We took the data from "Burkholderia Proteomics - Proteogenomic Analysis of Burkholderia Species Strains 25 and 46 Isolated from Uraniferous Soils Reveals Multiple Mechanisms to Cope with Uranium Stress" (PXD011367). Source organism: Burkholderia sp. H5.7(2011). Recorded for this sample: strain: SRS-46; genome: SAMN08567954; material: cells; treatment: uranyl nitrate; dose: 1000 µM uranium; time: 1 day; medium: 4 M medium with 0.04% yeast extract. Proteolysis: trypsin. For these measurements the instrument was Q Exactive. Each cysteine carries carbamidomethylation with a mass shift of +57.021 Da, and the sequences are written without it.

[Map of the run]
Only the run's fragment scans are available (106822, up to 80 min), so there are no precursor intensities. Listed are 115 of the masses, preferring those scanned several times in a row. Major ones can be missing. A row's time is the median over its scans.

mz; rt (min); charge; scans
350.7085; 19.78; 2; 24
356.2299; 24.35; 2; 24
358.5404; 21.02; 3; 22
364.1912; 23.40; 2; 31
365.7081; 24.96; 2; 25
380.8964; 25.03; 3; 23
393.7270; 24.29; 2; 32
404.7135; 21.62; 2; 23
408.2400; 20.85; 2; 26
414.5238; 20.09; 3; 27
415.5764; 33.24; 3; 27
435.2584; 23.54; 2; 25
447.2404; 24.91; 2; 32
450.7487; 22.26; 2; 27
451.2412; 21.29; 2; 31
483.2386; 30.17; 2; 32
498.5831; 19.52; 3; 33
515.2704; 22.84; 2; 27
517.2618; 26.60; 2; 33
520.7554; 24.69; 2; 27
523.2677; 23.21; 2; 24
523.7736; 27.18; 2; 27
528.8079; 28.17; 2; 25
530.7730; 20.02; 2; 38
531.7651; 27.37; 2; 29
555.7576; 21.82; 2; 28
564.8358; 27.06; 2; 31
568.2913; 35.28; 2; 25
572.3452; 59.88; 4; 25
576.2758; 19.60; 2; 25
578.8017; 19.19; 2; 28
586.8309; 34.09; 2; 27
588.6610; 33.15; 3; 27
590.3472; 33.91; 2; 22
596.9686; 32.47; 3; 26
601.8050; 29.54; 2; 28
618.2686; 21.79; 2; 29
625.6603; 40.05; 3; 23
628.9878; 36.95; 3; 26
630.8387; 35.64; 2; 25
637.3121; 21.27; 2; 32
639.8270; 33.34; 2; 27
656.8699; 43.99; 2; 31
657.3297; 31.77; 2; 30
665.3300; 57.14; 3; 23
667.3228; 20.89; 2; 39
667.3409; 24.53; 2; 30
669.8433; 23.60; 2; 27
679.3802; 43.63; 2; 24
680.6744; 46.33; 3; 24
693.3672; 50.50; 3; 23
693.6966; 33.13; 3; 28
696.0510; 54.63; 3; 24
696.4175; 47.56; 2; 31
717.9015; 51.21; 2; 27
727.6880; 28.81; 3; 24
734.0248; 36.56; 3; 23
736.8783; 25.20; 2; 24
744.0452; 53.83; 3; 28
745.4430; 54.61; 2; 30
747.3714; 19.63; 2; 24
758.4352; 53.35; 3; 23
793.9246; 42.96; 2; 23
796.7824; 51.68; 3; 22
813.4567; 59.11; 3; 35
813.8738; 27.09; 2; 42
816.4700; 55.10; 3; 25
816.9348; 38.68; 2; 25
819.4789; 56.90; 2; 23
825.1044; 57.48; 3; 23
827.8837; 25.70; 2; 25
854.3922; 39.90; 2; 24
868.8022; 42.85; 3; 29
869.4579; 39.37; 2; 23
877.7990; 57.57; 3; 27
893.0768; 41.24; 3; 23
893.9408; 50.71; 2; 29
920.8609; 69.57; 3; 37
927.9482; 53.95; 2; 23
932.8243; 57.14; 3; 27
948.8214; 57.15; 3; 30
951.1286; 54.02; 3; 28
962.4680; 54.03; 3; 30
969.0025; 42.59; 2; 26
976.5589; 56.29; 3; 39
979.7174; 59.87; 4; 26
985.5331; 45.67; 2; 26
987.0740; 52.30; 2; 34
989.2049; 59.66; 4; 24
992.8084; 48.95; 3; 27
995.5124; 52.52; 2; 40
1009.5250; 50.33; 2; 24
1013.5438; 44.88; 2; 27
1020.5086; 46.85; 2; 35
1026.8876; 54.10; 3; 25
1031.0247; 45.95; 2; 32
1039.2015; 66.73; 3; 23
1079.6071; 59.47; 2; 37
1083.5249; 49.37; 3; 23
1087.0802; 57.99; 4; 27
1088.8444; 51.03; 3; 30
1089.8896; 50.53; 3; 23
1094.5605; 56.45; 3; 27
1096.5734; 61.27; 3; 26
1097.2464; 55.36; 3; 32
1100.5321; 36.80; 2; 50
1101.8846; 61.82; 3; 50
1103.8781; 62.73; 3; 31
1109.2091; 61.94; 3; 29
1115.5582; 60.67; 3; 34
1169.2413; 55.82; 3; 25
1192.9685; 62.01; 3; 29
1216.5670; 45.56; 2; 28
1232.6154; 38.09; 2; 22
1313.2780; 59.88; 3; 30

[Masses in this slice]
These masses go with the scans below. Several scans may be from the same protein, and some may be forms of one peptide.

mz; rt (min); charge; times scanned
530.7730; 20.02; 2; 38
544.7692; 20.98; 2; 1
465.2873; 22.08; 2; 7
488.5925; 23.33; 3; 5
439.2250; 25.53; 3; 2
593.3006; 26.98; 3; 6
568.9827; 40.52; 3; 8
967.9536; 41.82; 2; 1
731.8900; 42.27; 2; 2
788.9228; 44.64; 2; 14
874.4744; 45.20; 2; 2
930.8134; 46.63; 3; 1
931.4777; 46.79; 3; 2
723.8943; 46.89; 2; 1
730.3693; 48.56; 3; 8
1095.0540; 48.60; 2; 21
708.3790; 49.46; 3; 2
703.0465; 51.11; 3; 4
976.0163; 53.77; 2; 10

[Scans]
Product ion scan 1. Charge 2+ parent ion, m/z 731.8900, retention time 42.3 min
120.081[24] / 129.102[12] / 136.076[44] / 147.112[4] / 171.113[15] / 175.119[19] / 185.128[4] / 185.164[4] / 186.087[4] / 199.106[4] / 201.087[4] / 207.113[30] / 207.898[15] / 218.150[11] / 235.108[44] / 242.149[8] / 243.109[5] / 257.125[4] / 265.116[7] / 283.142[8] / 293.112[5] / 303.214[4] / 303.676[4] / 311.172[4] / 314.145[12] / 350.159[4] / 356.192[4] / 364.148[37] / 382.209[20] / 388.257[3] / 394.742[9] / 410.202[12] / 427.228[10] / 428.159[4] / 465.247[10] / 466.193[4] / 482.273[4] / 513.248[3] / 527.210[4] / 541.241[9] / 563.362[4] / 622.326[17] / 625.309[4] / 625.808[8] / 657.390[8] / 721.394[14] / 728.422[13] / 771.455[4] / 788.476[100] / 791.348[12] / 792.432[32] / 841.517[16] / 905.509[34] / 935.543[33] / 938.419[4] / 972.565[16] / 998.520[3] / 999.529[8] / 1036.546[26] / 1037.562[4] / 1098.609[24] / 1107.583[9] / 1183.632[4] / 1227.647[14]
Assigned peaks: 147.112 = y1; 218.150 = y2; 388.257 = y4; 622.326 = y6; 721.394 = y7; 792.432 = y8; 905.509 = y9; 1036.546 = y10; 1107.583 = y11; 171.113 = b2; 242.149 = b3; 356.192 = b4; 427.228 = b5; 129.102 = y1-H2O; 657.390 = y7-CH4SO; 841.517 = y9-CH4SO; 410.202 = b5-NH3; 541.241 = b6-NH3; 243.109 = internal GAN; 257.125 = internal ANA; 314.145 = internal GANA
First choice: LGANAMLAVSM(ox)AVAK, 99%

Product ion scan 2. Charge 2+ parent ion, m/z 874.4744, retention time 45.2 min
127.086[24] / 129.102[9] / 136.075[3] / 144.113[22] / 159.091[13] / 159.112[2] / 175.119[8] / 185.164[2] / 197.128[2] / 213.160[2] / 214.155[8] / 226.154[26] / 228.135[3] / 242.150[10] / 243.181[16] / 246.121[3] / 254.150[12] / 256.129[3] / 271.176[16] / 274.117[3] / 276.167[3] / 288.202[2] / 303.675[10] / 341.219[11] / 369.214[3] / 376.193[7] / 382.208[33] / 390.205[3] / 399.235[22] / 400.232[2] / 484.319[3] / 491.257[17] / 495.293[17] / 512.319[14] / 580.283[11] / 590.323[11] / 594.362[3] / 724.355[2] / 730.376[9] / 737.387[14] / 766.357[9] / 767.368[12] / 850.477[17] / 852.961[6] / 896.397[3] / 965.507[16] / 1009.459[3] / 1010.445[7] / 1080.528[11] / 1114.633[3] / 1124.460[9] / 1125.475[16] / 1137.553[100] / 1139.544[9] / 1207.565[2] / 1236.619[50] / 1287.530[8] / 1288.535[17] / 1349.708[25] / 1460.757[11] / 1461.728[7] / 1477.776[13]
Assigned peaks: 175.119 = y1; 276.167 = y2; 390.205 = y3; 491.257 = y4; 590.323 = y5; 737.387 = y6; 850.477 = y7; 965.507 = y8; 1080.528 = y9; 1137.553 = y10; 1236.619 = y11; 1349.708 = y12; 1477.776 = y13; 271.176 = b2; 399.235 = b3; 512.319 = b4; 730.376 = y13-H2O++; 254.150 = b2-NH3; 382.208 = b3-NH3; 495.293 = b4-NH3; 594.362 = b5-NH3; 144.113 = a1; 243.181 = a2; 185.164 = internal LV-CO; 213.160 = internal LV; 214.155 = internal QL-CO; 228.135 = internal VQ; 242.150 = internal QL; 341.219 = internal VQL
First choice: K(carb)VQLVGDDLFVTNTR, 85%

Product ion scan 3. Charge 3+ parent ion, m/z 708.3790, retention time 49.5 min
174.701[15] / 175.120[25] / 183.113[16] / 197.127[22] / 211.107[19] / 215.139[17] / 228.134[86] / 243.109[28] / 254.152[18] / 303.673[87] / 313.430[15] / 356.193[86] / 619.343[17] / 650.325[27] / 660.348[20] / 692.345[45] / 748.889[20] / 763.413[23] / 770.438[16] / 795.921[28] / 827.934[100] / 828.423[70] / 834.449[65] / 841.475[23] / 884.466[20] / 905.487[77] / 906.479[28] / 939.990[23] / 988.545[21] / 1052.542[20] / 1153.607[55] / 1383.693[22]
Assigned peaks: 175.120 = y1; 650.325 = y5; 763.413 = y6; 834.449 = y7; 905.487 = y8; 1052.542 = y9; 1153.607 = y10; 1383.693 = y12; 692.345 = y12++; 748.889 = y13++; 827.934 = y15++; 884.466 = y16++; 228.134 = b2; 356.193 = b3; 841.475 = b8; 660.348 = y12-CH4SO++; 939.990 = y17-NH3++; 211.107 = b2-NH3; 197.127 = internal TL-H2O; 215.139 = internal TL; 243.109 = internal NQ
First choice: INQIGTLTETFAAIEM(ox)AKR, 99%

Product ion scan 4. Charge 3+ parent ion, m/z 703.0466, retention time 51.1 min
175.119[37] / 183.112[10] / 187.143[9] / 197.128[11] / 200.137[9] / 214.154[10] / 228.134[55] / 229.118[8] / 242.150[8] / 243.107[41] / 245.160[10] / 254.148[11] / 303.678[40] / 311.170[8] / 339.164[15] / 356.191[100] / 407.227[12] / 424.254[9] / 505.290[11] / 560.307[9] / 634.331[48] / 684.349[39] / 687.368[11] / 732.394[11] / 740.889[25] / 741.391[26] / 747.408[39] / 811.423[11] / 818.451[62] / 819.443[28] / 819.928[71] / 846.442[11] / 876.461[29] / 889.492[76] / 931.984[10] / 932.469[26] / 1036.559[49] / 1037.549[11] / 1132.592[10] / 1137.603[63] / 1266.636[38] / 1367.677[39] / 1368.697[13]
Against scan 3, this peptide measures about 16.00 Da lighter. The peaks in common include scan 3's b2, b3 and y1. Moved by the same mass: scan 3's y5 to 634.331, y6 to 747.408, y7 to 818.451, y8 to 889.492, y9 to 1036.559.
Assigned peaks: 175.119 = y1; 505.290 = y4; 634.331 = y5; 747.408 = y6; 818.451 = y7; 889.492 = y8; 1036.559 = y9; 1137.603 = y10; 1266.636 = y11; 1367.677 = y12; 684.349 = y12++; 740.889 = y13++; 819.928 = y15++; 876.461 = y16++; 228.134 = b2; 356.191 = b3; 560.307 = y10-H2O++; 732.394 = y13-NH3++; 811.423 = y15-NH3++; 931.984 = y17-NH3++; 339.164 = b3-NH3; 200.137 = a2; 214.154 = internal QI-CO; 242.150 = internal QI; 243.107 = internal NQ; 741.391 = y13++ M+1
First choice: INQIGTLTETFAAIEMAKR, 99%

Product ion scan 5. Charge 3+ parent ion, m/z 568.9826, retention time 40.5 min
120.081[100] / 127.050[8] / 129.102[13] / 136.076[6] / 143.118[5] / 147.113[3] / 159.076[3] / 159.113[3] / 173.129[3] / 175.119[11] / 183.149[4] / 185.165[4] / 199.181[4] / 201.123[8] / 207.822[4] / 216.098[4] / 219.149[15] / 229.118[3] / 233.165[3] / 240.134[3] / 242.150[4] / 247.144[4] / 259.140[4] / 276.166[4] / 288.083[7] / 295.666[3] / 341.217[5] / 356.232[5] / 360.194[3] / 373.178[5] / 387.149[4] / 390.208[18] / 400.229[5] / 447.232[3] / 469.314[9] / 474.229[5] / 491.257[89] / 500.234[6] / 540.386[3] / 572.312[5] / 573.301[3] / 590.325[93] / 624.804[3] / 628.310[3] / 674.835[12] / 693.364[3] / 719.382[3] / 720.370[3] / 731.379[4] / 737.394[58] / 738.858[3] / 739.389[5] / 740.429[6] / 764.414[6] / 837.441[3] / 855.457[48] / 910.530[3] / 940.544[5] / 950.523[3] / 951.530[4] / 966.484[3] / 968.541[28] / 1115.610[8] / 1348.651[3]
Against scan 2, this peptide measures about 43.01 Da lighter. Shared peaks include that scan's y1, y2, y3, y4, y5 and y6. Moved by the same mass: that scan's b3 to 356.232, b4 to 469.314.
Assigned peaks: 175.119 = y1; 276.166 = y2; 390.208 = y3; 491.257 = y4; 590.325 = y5; 295.666 = y5++; 737.394 = y6; 739.389 = y13++; 356.232 = b3; 469.314 = b4; 740.429 = b7; 855.457 = b8; 968.541 = b9; 1115.610 = b10; 259.140 = y2-NH3; 474.229 = y4-NH3; 572.312 = y5-H2O; 573.301 = y5-NH3; 719.382 = y6-H2O; 720.370 = y6-NH3; 360.194 = y6-H2O++; 837.441 = b8-H2O; 950.523 = b9-H2O; 940.544 = a9; 173.129 = internal VT-CO; 201.123 = internal VT; 216.098 = internal TN; 219.149 = internal FV-CO; 229.118 = internal DL; 242.150 = internal QL; 247.144 = internal FV; 288.083 = internal GDD; 341.217 = internal VQL; 387.149 = internal VGDD; 120.081 = imm F
First choice: KVQLVGDDLFVTNTR, 99%

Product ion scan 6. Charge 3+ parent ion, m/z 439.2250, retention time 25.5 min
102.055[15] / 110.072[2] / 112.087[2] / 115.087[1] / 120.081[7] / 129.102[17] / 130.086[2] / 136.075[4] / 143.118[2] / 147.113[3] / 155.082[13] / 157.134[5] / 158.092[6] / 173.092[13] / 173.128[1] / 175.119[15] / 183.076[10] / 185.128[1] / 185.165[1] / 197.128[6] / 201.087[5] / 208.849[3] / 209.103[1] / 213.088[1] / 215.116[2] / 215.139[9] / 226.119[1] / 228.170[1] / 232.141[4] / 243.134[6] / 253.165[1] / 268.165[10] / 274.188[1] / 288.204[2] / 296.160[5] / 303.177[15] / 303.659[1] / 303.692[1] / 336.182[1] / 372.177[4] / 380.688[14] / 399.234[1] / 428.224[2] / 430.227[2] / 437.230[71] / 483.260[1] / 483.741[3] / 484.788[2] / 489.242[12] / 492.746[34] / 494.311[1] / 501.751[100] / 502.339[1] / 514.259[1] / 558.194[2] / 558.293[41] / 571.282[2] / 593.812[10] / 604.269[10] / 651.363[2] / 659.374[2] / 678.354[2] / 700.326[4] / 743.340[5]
Assigned peaks: 175.119 = y1; 232.141 = y2; 303.177 = y3; 489.242 = y5; 604.269 = y6; 380.688 = y7++; 437.230 = y8++; 501.751 = y9++; 558.293 = y10++; 593.812 = y11++; 201.087 = b2; 571.282 = b11++; 158.092 = y1-NH3; 215.116 = y2-NH3; 743.340 = y7-NH3; 372.177 = y7-NH3++; 428.224 = y8-H2O++; 492.746 = y9-H2O++; 183.076 = b2-H2O; 296.160 = b3-H2O; 102.055 = a1; 173.092 = a2; 157.134 = internal AI-CO; 185.128 = internal AI; 215.139 = internal IE-CO; 243.134 = internal IE; 399.234 = internal ELR; 514.259 = internal ELRD; 112.087 = imm R-NH3
First choice: EAIELRDGEAGR, 99%

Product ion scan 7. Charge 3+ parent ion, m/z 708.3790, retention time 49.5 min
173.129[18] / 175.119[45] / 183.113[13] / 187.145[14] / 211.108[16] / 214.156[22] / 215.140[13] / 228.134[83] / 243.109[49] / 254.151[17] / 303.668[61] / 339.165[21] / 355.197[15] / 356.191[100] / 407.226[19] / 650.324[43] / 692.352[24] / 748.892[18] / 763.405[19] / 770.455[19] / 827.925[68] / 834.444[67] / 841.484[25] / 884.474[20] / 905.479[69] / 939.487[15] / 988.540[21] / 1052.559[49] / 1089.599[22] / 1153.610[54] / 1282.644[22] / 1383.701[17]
Same precursor as scan 3 and at about the same time. Shared peaks include scan 3's y8, y9, y10, y12, y12++, y13++, y15++ and y16++.
Assigned peaks: 175.119 = y1; 650.324 = y5; 763.405 = y6; 834.444 = y7; 905.479 = y8; 1052.559 = y9; 1153.610 = y10; 1282.644 = y11; 1383.701 = y12; 692.352 = y12++; 748.892 = y13++; 827.925 = y15++; 884.474 = y16++; 228.134 = b2; 356.191 = b3; 841.484 = b8; 770.455 = y7-CH4SO; 1089.599 = y10-CH4SO; 939.487 = y17-H2O++; 211.108 = b2-NH3; 339.165 = b3-NH3; 187.145 = internal TL-CO; 215.140 = internal TL; 243.109 = internal NQ
First choice: INQIGTLTETFAAIEM(ox)AKR, 99%

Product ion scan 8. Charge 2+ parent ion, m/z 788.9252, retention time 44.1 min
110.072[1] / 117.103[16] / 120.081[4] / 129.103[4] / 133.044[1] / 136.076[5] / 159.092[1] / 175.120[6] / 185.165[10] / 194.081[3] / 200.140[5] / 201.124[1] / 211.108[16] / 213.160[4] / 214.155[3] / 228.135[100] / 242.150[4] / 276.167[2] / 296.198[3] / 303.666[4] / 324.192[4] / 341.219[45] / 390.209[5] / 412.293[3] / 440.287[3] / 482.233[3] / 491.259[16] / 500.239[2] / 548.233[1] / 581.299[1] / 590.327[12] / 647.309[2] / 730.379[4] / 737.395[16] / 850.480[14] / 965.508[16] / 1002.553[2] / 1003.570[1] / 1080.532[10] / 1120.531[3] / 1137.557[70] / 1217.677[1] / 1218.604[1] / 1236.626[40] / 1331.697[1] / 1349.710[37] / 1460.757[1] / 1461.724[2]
Relative to scan 5, the neutral mass is about 128.09 Da lighter. Shared peaks include that scan's y1, y2, y3, y4, y5 and y6. Moved by the same mass: that scan's b3 to 228.135 (b2 here), b4 to 341.219 (b3 here).
Assigned peaks: 175.120 = y1; 276.167 = y2; 390.209 = y3; 491.259 = y4; 590.327 = y5; 737.395 = y6; 850.480 = y7; 965.508 = y8; 1080.532 = y9; 1137.557 = y10; 1236.626 = y11; 1349.710 = y12; 228.135 = b2; 341.219 = b3; 440.287 = b4; 1120.531 = y10-NH3; 1218.604 = y11-H2O; 1331.697 = y12-H2O; 730.379 = y13-H2O++; 211.108 = b2-NH3; 324.192 = b3-NH3; 200.140 = a2; 412.293 = a4; 185.165 = internal LV-CO; 201.124 = internal VT; 213.160 = internal LV; 214.155 = internal QL-CO; 242.150 = internal QL; 120.081 = imm F
First choice: VQLVGDDLFVTNTR, 99%

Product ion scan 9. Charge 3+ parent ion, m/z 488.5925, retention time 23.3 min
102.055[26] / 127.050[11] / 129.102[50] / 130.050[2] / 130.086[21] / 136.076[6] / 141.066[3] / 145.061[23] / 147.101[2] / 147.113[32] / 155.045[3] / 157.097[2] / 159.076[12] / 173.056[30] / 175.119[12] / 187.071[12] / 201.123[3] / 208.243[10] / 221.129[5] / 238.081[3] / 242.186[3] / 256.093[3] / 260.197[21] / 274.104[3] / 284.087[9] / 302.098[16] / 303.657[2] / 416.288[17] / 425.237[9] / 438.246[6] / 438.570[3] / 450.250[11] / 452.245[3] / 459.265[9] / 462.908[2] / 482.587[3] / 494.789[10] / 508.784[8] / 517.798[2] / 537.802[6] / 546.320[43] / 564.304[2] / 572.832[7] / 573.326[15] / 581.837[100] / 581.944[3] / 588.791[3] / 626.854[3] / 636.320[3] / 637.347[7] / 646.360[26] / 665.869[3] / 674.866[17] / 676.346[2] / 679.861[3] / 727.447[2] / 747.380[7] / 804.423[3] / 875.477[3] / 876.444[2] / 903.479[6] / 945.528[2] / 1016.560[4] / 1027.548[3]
Assigned peaks: 147.113 = y1; 260.197 = y2; 416.288 = y4; 546.320 = y10++; 581.837 = y11++; 646.360 = y12++; 674.866 = y13++; 450.250 = y13+++; 173.056 = b2; 302.098 = b3; 129.102 = y1-H2O; 130.086 = y1-NH3; 242.186 = y2-H2O; 537.802 = y10-NH3++; 573.326 = y11-NH3++; 665.869 = y13-H2O++; 155.045 = b2-H2O; 284.087 = b3-H2O; 145.061 = a2; 274.104 = a3; 482.587 = parent-H2O+++; 157.097 = internal GV; 159.076 = internal GE-CO; 187.071 = internal GE; 102.055 = imm E; 136.076 = imm Y
First choice: DGEAGRYNGKGVLK, 99%

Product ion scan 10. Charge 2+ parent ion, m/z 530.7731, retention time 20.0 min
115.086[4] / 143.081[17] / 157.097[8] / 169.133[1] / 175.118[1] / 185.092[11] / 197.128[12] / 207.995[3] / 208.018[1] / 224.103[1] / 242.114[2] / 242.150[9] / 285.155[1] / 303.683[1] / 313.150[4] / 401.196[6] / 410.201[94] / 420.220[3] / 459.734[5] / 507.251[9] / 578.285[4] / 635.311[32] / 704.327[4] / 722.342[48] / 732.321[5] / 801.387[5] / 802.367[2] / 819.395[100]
Assigned peaks: 175.118 = y1; 420.220 = y4; 507.251 = y5; 578.285 = y6; 635.311 = y7; 722.342 = y8; 819.395 = y9; 410.201 = y9++; 459.734 = y10++; 143.081 = b2; 242.150 = b3; 704.327 = y8-H2O; 801.387 = y9-H2O; 802.367 = y9-NH3; 401.196 = y9-H2O++; 115.086 = a2; 157.097 = internal PS-CO; 169.133 = internal VP-CO; 185.092 = internal PS; 197.128 = internal VP; 224.103 = internal PSG-H2O; 242.114 = internal PSG; 313.150 = internal PSGA
First choice: AAVPSGASTGSR, 99%

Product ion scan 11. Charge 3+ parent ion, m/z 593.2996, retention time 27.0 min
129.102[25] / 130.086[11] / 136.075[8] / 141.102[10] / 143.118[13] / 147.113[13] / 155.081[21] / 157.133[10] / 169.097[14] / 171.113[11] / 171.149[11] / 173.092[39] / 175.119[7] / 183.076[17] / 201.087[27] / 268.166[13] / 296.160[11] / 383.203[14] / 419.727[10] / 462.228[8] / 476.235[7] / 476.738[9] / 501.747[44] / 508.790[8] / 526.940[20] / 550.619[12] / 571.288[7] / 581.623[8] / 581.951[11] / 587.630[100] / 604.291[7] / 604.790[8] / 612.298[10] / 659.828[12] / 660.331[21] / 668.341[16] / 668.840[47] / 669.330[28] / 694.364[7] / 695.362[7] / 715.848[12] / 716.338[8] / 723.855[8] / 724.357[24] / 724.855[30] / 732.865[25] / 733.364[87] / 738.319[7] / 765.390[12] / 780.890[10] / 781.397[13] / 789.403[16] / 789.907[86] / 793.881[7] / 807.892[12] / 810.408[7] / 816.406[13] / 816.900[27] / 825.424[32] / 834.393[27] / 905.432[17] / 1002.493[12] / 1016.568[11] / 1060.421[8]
Relative to scan 6, this peptide measures about 462.22 Da heavier. Shared peaks include that scan's b2. Moved by the same mass, divided by the ion's charge: scan 6's y2 to 694.364 (y6 here), y3 to 765.390 (y7 here), y8++ to 668.341 (y12++ here), y9++ to 732.865 (y13++ here), y10++ to 789.403 (y14++ here).
Assigned peaks: 147.113 = y1; 694.364 = y6; 765.390 = y7; 383.203 = y7++; 476.235 = y9++; 668.341 = y12++; 732.865 = y13++; 789.403 = y14++; 201.087 = b2; 129.102 = y1-H2O; 130.086 = y1-NH3; 659.828 = y12-NH3++; 723.855 = y13-H2O++; 724.357 = y13-NH3++; 780.890 = y14-NH3++; 183.076 = b2-H2O; 296.160 = b3-H2O; 810.408 = b7-NH3; 173.092 = a2; 587.630 = parent-NH3+++; 136.075 = imm Y; 724.855 = y13-NH3++ M+1; 781.397 = y14-NH3++ M+1
First choice: EAIELRDGEAGRYNGK, 99%

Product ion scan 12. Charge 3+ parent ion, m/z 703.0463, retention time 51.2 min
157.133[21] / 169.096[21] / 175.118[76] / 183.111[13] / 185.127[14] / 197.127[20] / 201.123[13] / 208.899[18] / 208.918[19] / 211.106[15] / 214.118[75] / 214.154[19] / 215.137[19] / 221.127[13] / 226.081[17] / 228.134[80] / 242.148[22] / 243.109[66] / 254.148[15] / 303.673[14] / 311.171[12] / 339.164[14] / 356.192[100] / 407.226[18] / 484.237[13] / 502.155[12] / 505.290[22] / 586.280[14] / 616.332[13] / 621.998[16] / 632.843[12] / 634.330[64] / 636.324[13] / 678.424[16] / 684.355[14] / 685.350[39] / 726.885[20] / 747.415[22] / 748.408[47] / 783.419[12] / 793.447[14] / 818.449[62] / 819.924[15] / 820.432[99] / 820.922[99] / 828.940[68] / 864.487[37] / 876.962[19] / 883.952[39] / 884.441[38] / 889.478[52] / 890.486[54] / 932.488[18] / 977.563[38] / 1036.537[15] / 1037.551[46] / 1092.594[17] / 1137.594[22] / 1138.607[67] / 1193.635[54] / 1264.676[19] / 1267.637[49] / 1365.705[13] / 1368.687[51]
Same precursor as scan 4 and at about the same time. Shared peaks include that scan's y4, y5, y6, y7, y8, y10, y12++ and y15++.
Assigned peaks: 175.118 = y1; 505.290 = y4; 634.330 = y5; 747.415 = y6; 818.449 = y7; 889.478 = y8; 1137.594 = y10; 684.355 = y12++; 819.924 = y15++; 228.134 = b2; 356.192 = b3; 211.106 = b2-NH3; 339.164 = b3-NH3; 890.486 = y8 M+1
First choice: INQIGTLTETFAAIEMAKR, 99%

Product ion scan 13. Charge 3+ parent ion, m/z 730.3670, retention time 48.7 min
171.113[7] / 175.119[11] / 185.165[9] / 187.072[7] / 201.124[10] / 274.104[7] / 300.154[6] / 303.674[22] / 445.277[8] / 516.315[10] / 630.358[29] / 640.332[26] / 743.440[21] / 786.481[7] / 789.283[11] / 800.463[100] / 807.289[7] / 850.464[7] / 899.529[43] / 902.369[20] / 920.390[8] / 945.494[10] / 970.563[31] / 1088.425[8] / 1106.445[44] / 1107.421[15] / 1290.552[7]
Assigned peaks: 445.277 = y4; 516.315 = y5; 630.358 = y6; 743.440 = y7; 800.463 = y8; 899.529 = y9; 970.563 = y10; 274.104 = b3; 807.289 = b8; 920.390 = b9; 1106.445 = b11; 1290.552 = b13; 789.283 = b8-H2O; 902.369 = b9-H2O; 1088.425 = b11-H2O; 171.113 = internal AV; 187.072 = internal GE; 300.154 = internal IAD
First choice: SGETEDSTIADIAVGLNAGQIK, 99%

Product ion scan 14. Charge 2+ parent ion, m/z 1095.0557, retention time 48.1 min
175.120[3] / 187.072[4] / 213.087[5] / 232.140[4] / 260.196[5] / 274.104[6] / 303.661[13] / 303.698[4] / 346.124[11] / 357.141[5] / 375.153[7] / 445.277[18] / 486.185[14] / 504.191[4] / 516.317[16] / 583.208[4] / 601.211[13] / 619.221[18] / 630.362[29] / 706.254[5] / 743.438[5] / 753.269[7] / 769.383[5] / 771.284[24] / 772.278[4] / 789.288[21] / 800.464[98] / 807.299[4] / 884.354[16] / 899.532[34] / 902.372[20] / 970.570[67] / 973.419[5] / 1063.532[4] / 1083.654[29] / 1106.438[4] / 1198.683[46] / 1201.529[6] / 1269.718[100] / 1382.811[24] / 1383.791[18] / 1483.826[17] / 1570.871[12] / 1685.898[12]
Same neutral mass as scan 13, in a different charge state. Recurring here: scan 13's b11, y4, y5, y6, y7, y8, y9 and y10.
Assigned peaks: 260.196 = y2; 445.277 = y4; 516.317 = y5; 630.362 = y6; 743.438 = y7; 800.464 = y8; 899.532 = y9; 970.570 = y10; 1083.654 = y11; 1198.683 = y12; 1269.718 = y13; 1382.811 = y14; 1483.826 = y15; 1570.871 = y16; 1685.898 = y17; 274.104 = b3; 375.153 = b4; 504.191 = b5; 619.221 = b6; 706.254 = b7; 807.299 = b8; 1106.438 = b11; 357.141 = b4-H2O; 486.185 = b5-H2O; 601.211 = b6-H2O; 789.288 = b8-H2O; 902.372 = b9-H2O; 973.419 = b10-H2O; 1201.529 = b12-H2O; 187.072 = internal GE; 346.124 = internal TED
First choice: SGETEDSTIADIAVGLNAGQIK, 99%

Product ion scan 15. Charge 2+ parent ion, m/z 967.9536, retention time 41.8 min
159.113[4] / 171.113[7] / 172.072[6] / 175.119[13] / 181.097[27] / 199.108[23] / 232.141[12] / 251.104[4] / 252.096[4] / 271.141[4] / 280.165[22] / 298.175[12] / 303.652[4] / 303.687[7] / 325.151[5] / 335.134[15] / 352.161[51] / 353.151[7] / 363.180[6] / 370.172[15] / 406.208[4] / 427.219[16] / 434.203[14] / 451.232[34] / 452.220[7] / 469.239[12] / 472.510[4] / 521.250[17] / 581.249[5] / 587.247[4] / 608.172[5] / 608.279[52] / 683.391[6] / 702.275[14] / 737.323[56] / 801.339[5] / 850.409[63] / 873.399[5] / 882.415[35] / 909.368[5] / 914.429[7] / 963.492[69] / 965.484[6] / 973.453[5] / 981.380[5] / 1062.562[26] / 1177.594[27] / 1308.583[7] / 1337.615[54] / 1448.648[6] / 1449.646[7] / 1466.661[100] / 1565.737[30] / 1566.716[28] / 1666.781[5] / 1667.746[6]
Assigned peaks: 175.119 = y1; 232.141 = y2; 363.180 = y3; 521.250 = y5; 608.279 = y6; 737.323 = y7; 850.409 = y8; 963.492 = y9; 1062.562 = y10; 1177.594 = y11; 1337.615 = y12; 1466.661 = y13; 1565.737 = y14; 1666.781 = y15; 882.415 = y16++; 172.072 = b2; 370.172 = b4; 469.239 = b5; 1448.648 = y13-H2O; 1449.646 = y13-NH3; 252.096 = b3-NH3; 352.161 = b4-H2O; 451.232 = b5-H2O; 581.249 = b6-NH3; 171.113 = internal PT-CO; 181.097 = internal PT-H2O; 199.108 = internal PT; 280.165 = internal PTV-H2O; 298.175 = internal PTV; 427.219 = internal PTVE; 587.247 = internal PTVEC; 702.275 = internal PTVECD
First choice: GNPTVECDVLLESGTMGR, 99%

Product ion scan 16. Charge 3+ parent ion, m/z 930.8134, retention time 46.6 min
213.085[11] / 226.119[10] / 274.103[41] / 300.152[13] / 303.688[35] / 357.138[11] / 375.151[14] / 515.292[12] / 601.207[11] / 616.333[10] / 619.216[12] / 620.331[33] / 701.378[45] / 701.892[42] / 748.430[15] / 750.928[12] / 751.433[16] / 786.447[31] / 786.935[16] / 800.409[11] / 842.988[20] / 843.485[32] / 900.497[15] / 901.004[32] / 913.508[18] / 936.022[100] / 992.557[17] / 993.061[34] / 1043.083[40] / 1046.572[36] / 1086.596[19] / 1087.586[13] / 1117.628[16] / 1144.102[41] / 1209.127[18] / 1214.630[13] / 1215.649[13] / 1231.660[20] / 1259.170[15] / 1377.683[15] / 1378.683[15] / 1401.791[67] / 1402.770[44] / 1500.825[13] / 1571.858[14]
Against scan 14, the neutral mass is about 601.32 Da heavier. Shared peaks include that scan's b3, b4 and b6. Moved by the same mass: that scan's y5 to 1117.628 (y11 here), y6 to 1231.660 (y12 here), y8 to 1401.791 (y14 here), y9 to 1500.825 (y15 here), y10 to 1571.858 (y16 here).
Assigned peaks: 620.331 = y6; 748.430 = y7; 1117.628 = y11; 1231.660 = y12; 616.333 = y12++; 1401.791 = y14; 1500.825 = y15; 750.928 = y15++; 1571.858 = y16; 786.447 = y16++; 842.988 = y17++; 900.497 = y18++; 936.022 = y19++; 992.557 = y20++; 1043.083 = y21++; 1086.596 = y22++; 1144.102 = y23++; 1259.170 = y25++; 274.103 = b3; 375.151 = b4; 619.216 = b6; 515.292 = y10-NH3++; 1214.630 = y12-NH3; 357.138 = b4-H2O; 601.207 = b6-H2O; 300.152 = internal IAD; 751.433 = y15++ M+1; 843.485 = y17++ M+1; 901.004 = y18++ M+1; 993.061 = y20++ M+1
First choice: SGETEDSTIADIAVGLNAGQIKTGSLSR, 99%

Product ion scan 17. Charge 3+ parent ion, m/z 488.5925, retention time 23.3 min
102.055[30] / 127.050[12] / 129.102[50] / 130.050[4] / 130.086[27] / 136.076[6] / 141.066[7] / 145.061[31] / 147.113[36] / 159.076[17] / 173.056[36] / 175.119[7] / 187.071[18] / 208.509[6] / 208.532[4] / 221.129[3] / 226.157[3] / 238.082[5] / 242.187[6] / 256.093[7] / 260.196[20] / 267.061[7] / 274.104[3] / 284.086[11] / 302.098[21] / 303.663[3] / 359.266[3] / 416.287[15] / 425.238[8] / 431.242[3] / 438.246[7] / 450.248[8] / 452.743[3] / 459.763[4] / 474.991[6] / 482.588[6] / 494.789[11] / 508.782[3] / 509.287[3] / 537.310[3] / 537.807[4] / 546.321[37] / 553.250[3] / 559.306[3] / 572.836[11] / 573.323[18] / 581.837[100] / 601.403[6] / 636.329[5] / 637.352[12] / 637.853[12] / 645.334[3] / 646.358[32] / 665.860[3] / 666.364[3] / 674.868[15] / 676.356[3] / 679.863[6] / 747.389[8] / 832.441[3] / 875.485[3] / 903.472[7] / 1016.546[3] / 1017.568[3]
The same precursor as scan 9 and at about the same time. Shared peaks include that scan's y1, y2, y4, y10++, y11++, y12++, y13++ and y13+++.
Assigned peaks: 147.113 = y1; 260.196 = y2; 359.266 = y3; 416.287 = y4; 601.403 = y6; 546.321 = y10++; 581.837 = y11++; 646.358 = y12++; 674.868 = y13++; 450.248 = y13+++; 173.056 = b2; 302.098 = b3; 553.250 = b11++; 129.102 = y1-H2O; 130.086 = y1-NH3; 242.187 = y2-H2O; 431.242 = y8-NH3++; 537.807 = y10-NH3++; 573.323 = y11-NH3++; 637.352 = y12-H2O++; 637.853 = y12-NH3++; 665.860 = y13-H2O++; 666.364 = y13-NH3++; 284.086 = b3-H2O; 145.061 = a2; 274.104 = a3; 482.588 = parent-H2O+++; 159.076 = internal GE-CO; 187.071 = internal GE; 102.055 = imm E; 136.076 = imm Y
First choice: DGEAGRYNGKGVLK, 99%

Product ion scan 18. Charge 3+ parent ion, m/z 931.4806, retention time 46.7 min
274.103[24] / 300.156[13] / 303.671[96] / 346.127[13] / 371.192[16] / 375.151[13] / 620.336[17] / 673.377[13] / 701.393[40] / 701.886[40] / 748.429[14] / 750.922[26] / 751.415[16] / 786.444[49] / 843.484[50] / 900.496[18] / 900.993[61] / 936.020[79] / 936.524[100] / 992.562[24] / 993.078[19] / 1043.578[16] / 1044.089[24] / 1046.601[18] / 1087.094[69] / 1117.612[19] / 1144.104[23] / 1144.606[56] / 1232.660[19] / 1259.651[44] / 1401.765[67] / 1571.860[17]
Assigned peaks: 620.336 = y6; 748.429 = y7; 1046.601 = y10; 1232.660 = y12; 673.377 = y13++; 701.886 = y14++; 751.415 = y15++; 843.484 = y17++; 900.993 = y18++; 1043.578 = y21++; 1087.094 = y22++; 1144.606 = y23++; 1259.651 = y25++; 274.103 = b3; 375.151 = b4; 300.156 = internal IAD; 346.127 = internal TED; 371.192 = internal ADIA; 1044.089 = y21++ M+1
First choice: SGETEDSTIADIAVGLN(deam)AGQIKTGSLSR isolated at M+1, 45%; or SGETEDSTIADIAVGLNAGQIKTGSLSR isolated at M+2, 45%

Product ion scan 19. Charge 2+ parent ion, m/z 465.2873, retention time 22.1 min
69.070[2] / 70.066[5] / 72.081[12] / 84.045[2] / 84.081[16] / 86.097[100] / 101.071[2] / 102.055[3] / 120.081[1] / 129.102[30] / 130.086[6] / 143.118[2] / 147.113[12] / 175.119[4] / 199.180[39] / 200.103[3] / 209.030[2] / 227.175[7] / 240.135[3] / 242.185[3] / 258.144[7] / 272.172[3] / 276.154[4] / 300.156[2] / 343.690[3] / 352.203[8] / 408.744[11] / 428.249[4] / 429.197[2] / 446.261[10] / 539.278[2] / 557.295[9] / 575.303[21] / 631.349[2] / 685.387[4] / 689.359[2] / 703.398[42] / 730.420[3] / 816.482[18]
Assigned peaks: 147.113 = y1; 276.154 = y2; 446.261 = y4; 575.303 = y5; 703.398 = y6; 352.203 = y6++; 816.482 = y7; 408.744 = y7++; 227.175 = b2; 129.102 = y1-H2O; 130.086 = y1-NH3; 258.144 = y2-H2O; 428.249 = y4-H2O; 557.295 = y5-H2O; 685.387 = y6-H2O; 343.690 = y6-NH3++; 199.180 = a2; 242.185 = internal LK; 300.156 = internal EGI; 429.197 = internal EGIE; 84.045 = imm E-H2O; 84.081 = imm K-NH3; 86.097 = imm L/I; 102.055 = imm E
First choice: ILKEGIEK, 99%

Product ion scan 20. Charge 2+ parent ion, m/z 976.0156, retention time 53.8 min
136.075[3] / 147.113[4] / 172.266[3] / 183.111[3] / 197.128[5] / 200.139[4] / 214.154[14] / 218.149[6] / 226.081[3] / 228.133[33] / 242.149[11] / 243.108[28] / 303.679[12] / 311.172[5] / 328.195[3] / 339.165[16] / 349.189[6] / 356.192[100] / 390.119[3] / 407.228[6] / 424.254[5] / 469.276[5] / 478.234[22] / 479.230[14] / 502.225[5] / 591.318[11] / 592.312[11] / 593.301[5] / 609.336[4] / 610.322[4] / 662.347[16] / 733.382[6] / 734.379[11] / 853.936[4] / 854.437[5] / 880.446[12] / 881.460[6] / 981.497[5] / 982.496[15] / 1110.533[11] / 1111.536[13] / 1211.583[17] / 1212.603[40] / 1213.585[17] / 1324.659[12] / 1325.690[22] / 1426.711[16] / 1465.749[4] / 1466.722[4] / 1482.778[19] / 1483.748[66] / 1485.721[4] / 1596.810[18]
Relative to scan 12, the neutral mass is about 156.10 Da lighter. Recurring here: scan 12's b2 and b3. Moved by the same mass: scan 12's y4 to 349.189 (y3 here), y5 to 478.234 (y4 here), y6 to 591.318 (y5 here), y7 to 662.347 (y6 here), y8 to 733.382 (y7 here).
Assigned peaks: 147.113 = y1; 218.149 = y2; 349.189 = y3; 478.234 = y4; 591.318 = y5; 662.347 = y6; 733.382 = y7; 880.446 = y8; 981.497 = y9; 1110.533 = y10; 1211.583 = y11; 1324.659 = y12; 1482.778 = y14; 228.133 = b2; 356.192 = b3; 469.276 = b4; 1465.749 = y14-NH3; 853.936 = y16-NH3++; 339.165 = b3-NH3; 609.336 = b6-H2O; 610.322 = b6-NH3; 200.139 = a2; 328.195 = a3; 214.154 = internal QI-CO; 242.149 = internal QI; 243.108 = internal NQ; 854.437 = y16-NH3++ M+1; 1111.536 = y10 M+1
First choice: INQIGTLTETFAAIEMAK, 99%

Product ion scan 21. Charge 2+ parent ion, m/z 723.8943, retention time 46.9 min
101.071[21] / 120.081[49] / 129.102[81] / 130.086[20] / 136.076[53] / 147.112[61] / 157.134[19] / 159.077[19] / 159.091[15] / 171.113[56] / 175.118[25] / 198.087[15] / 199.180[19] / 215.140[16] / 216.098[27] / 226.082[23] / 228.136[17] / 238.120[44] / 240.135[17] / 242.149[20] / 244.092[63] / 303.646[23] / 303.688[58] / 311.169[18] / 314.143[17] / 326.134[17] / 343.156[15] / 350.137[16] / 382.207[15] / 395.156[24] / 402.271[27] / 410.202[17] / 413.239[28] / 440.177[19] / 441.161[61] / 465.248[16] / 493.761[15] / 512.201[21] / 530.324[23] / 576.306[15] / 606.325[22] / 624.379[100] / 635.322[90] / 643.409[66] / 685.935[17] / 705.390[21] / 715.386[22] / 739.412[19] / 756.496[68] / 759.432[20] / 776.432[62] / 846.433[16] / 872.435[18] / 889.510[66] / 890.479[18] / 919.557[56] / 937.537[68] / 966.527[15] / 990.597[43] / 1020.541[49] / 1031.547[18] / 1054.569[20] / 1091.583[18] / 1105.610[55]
Relative to scan 1, this peptide measures about 15.99 Da lighter. Shared peaks include that scan's b2, b3 and y1. Moved by the same mass: that scan's y6 to 606.325, y7 to 705.390, y8 to 776.432, y9 to 889.510, y10 to 1020.541.
Assigned peaks: 147.112 = y1; 606.325 = y6; 705.390 = y7; 776.432 = y8; 889.510 = y9; 1020.541 = y10; 1091.583 = y11; 171.113 = b2; 242.149 = b3; 129.102 = y1-H2O; 130.086 = y1-NH3; 410.202 = b5-NH3; 715.386 = parent-NH3++; 314.143 = internal GANA
First choice: LGANAMLAVSMAVAK, 99%
Likely interfering peptide: QDVDAYLLQAAIK (2+, m/z 724.39): 244.092 = b2; 402.271 = y4; 530.324 = y5; 643.409 = y6; 756.496 = y7; 919.557 = y8; 990.597 = y9

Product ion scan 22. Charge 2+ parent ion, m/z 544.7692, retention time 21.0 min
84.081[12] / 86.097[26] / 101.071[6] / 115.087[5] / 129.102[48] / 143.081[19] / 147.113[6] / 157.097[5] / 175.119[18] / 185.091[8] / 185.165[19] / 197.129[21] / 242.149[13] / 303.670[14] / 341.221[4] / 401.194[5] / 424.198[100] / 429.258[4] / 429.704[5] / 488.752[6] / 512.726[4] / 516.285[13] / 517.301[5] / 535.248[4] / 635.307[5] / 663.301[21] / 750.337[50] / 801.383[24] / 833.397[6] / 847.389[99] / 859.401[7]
Assigned peaks: 175.119 = y1; 535.248 = y5; 663.301 = y7; 750.337 = y8; 847.389 = y9; 424.198 = y9++; 143.081 = b2; 242.149 = b3; 115.087 = a2; 157.097 = internal PS-CO; 185.091 = internal PS; 197.129 = internal VP
First choice: AAVPSGAS(fo)TGSR, 35%; or AAVPSGASTGS(fo)R, 35%; or AAVPSGAST(fo)GSR, 20%

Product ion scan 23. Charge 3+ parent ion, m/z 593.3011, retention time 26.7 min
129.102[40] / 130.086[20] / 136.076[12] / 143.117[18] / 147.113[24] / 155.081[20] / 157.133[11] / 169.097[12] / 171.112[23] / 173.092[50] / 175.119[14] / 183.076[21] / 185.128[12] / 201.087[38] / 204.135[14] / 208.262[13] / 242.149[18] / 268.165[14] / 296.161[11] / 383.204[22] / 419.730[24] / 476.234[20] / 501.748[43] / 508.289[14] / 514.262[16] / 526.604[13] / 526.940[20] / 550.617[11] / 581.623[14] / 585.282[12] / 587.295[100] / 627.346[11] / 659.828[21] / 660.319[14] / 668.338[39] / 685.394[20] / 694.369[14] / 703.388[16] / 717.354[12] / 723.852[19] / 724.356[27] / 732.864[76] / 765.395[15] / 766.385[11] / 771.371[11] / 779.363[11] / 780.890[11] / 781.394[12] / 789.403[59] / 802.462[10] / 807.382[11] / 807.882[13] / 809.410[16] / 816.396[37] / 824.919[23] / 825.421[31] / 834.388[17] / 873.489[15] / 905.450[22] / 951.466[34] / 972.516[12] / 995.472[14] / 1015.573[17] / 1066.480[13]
The same precursor as scan 11 and at about the same time. Recurring here: scan 11's y1, y6, y7, y7++, y9++, y12++, y13++ and y14++.
Assigned peaks: 147.113 = y1; 204.135 = y2; 694.369 = y6; 765.395 = y7; 383.204 = y7++; 951.466 = y9; 476.234 = y9++; 1066.480 = y10; 668.338 = y12++; 732.864 = y13++; 789.403 = y14++; 526.604 = y14+++; 824.919 = y15++; 201.087 = b2; 816.396 = b15++; 129.102 = y1-H2O; 130.086 = y1-NH3; 659.828 = y12-NH3++; 723.852 = y13-H2O++; 724.356 = y13-NH3++; 780.890 = y14-NH3++; 183.076 = b2-H2O; 296.161 = b3-H2O; 809.410 = b7-H2O; 995.472 = b9-H2O; 779.363 = b14-NH3++; 807.382 = b15-H2O++; 807.882 = b15-NH3++; 173.092 = a2; 587.295 = parent-H2O+++; 157.133 = internal AI-CO; 185.128 = internal AI; 514.262 = internal ELRD; 136.076 = imm Y; 526.940 = y14+++ M+1; 781.394 = y14-NH3++ M+1; 825.421 = y15++ M+1
First choice: EAIELRDGEAGRYNGK, 99%

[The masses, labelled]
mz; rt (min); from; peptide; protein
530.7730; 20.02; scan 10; AAVPSGASTGSR; eno
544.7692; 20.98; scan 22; AAVPSGAS(fo)TGSR (site uncertain); eno
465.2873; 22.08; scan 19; ILKEGIEK; eno
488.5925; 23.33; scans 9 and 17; DGEAGRYNGKGVLK; eno
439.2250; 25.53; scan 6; EAIELRDGEAGR; eno
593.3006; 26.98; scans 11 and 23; EAIELRDGEAGRYNGK; eno
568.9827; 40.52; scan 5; KVQLVGDDLFVTNTR; eno
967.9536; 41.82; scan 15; GNPTVECDVLLESGTMGR; eno
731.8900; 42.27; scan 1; LGANAMLAVSM(ox)AVAK; eno
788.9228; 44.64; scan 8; VQLVGDDLFVTNTR; eno
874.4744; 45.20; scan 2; K(carb)VQLVGDDLFVTNTR; eno
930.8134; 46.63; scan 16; SGETEDSTIADIAVGLNAGQIKTGSLSR; eno
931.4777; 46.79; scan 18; SGETEDSTIADIAVGLN(deam)AGQIKTGSLSR isolated at M+1 (uncertain); eno
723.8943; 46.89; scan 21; LGANAMLAVSMAVAK; eno
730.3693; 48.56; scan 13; SGETEDSTIADIAVGLNAGQIK; eno
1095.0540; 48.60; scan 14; SGETEDSTIADIAVGLNAGQIK; eno
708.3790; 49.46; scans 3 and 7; INQIGTLTETFAAIEM(ox)AKR; eno
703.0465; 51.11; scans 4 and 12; INQIGTLTETFAAIEMAKR; eno
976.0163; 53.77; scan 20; INQIGTLTETFAAIEMAK; eno

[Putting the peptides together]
- Scans 1, 2, 3, 4, 5, 6, 7, 8, 9, 10, 11, 12, 13, 14, 15, 16, 17, 18, 19, 20, 21, 22 and 23: 13 peptides of Enolase (eno, A0AA88Z326, Burkholderia cepacia). These scans cover residues 17-66, 106-120, 306-328, 338-356 and 367-394 of its 427 residues.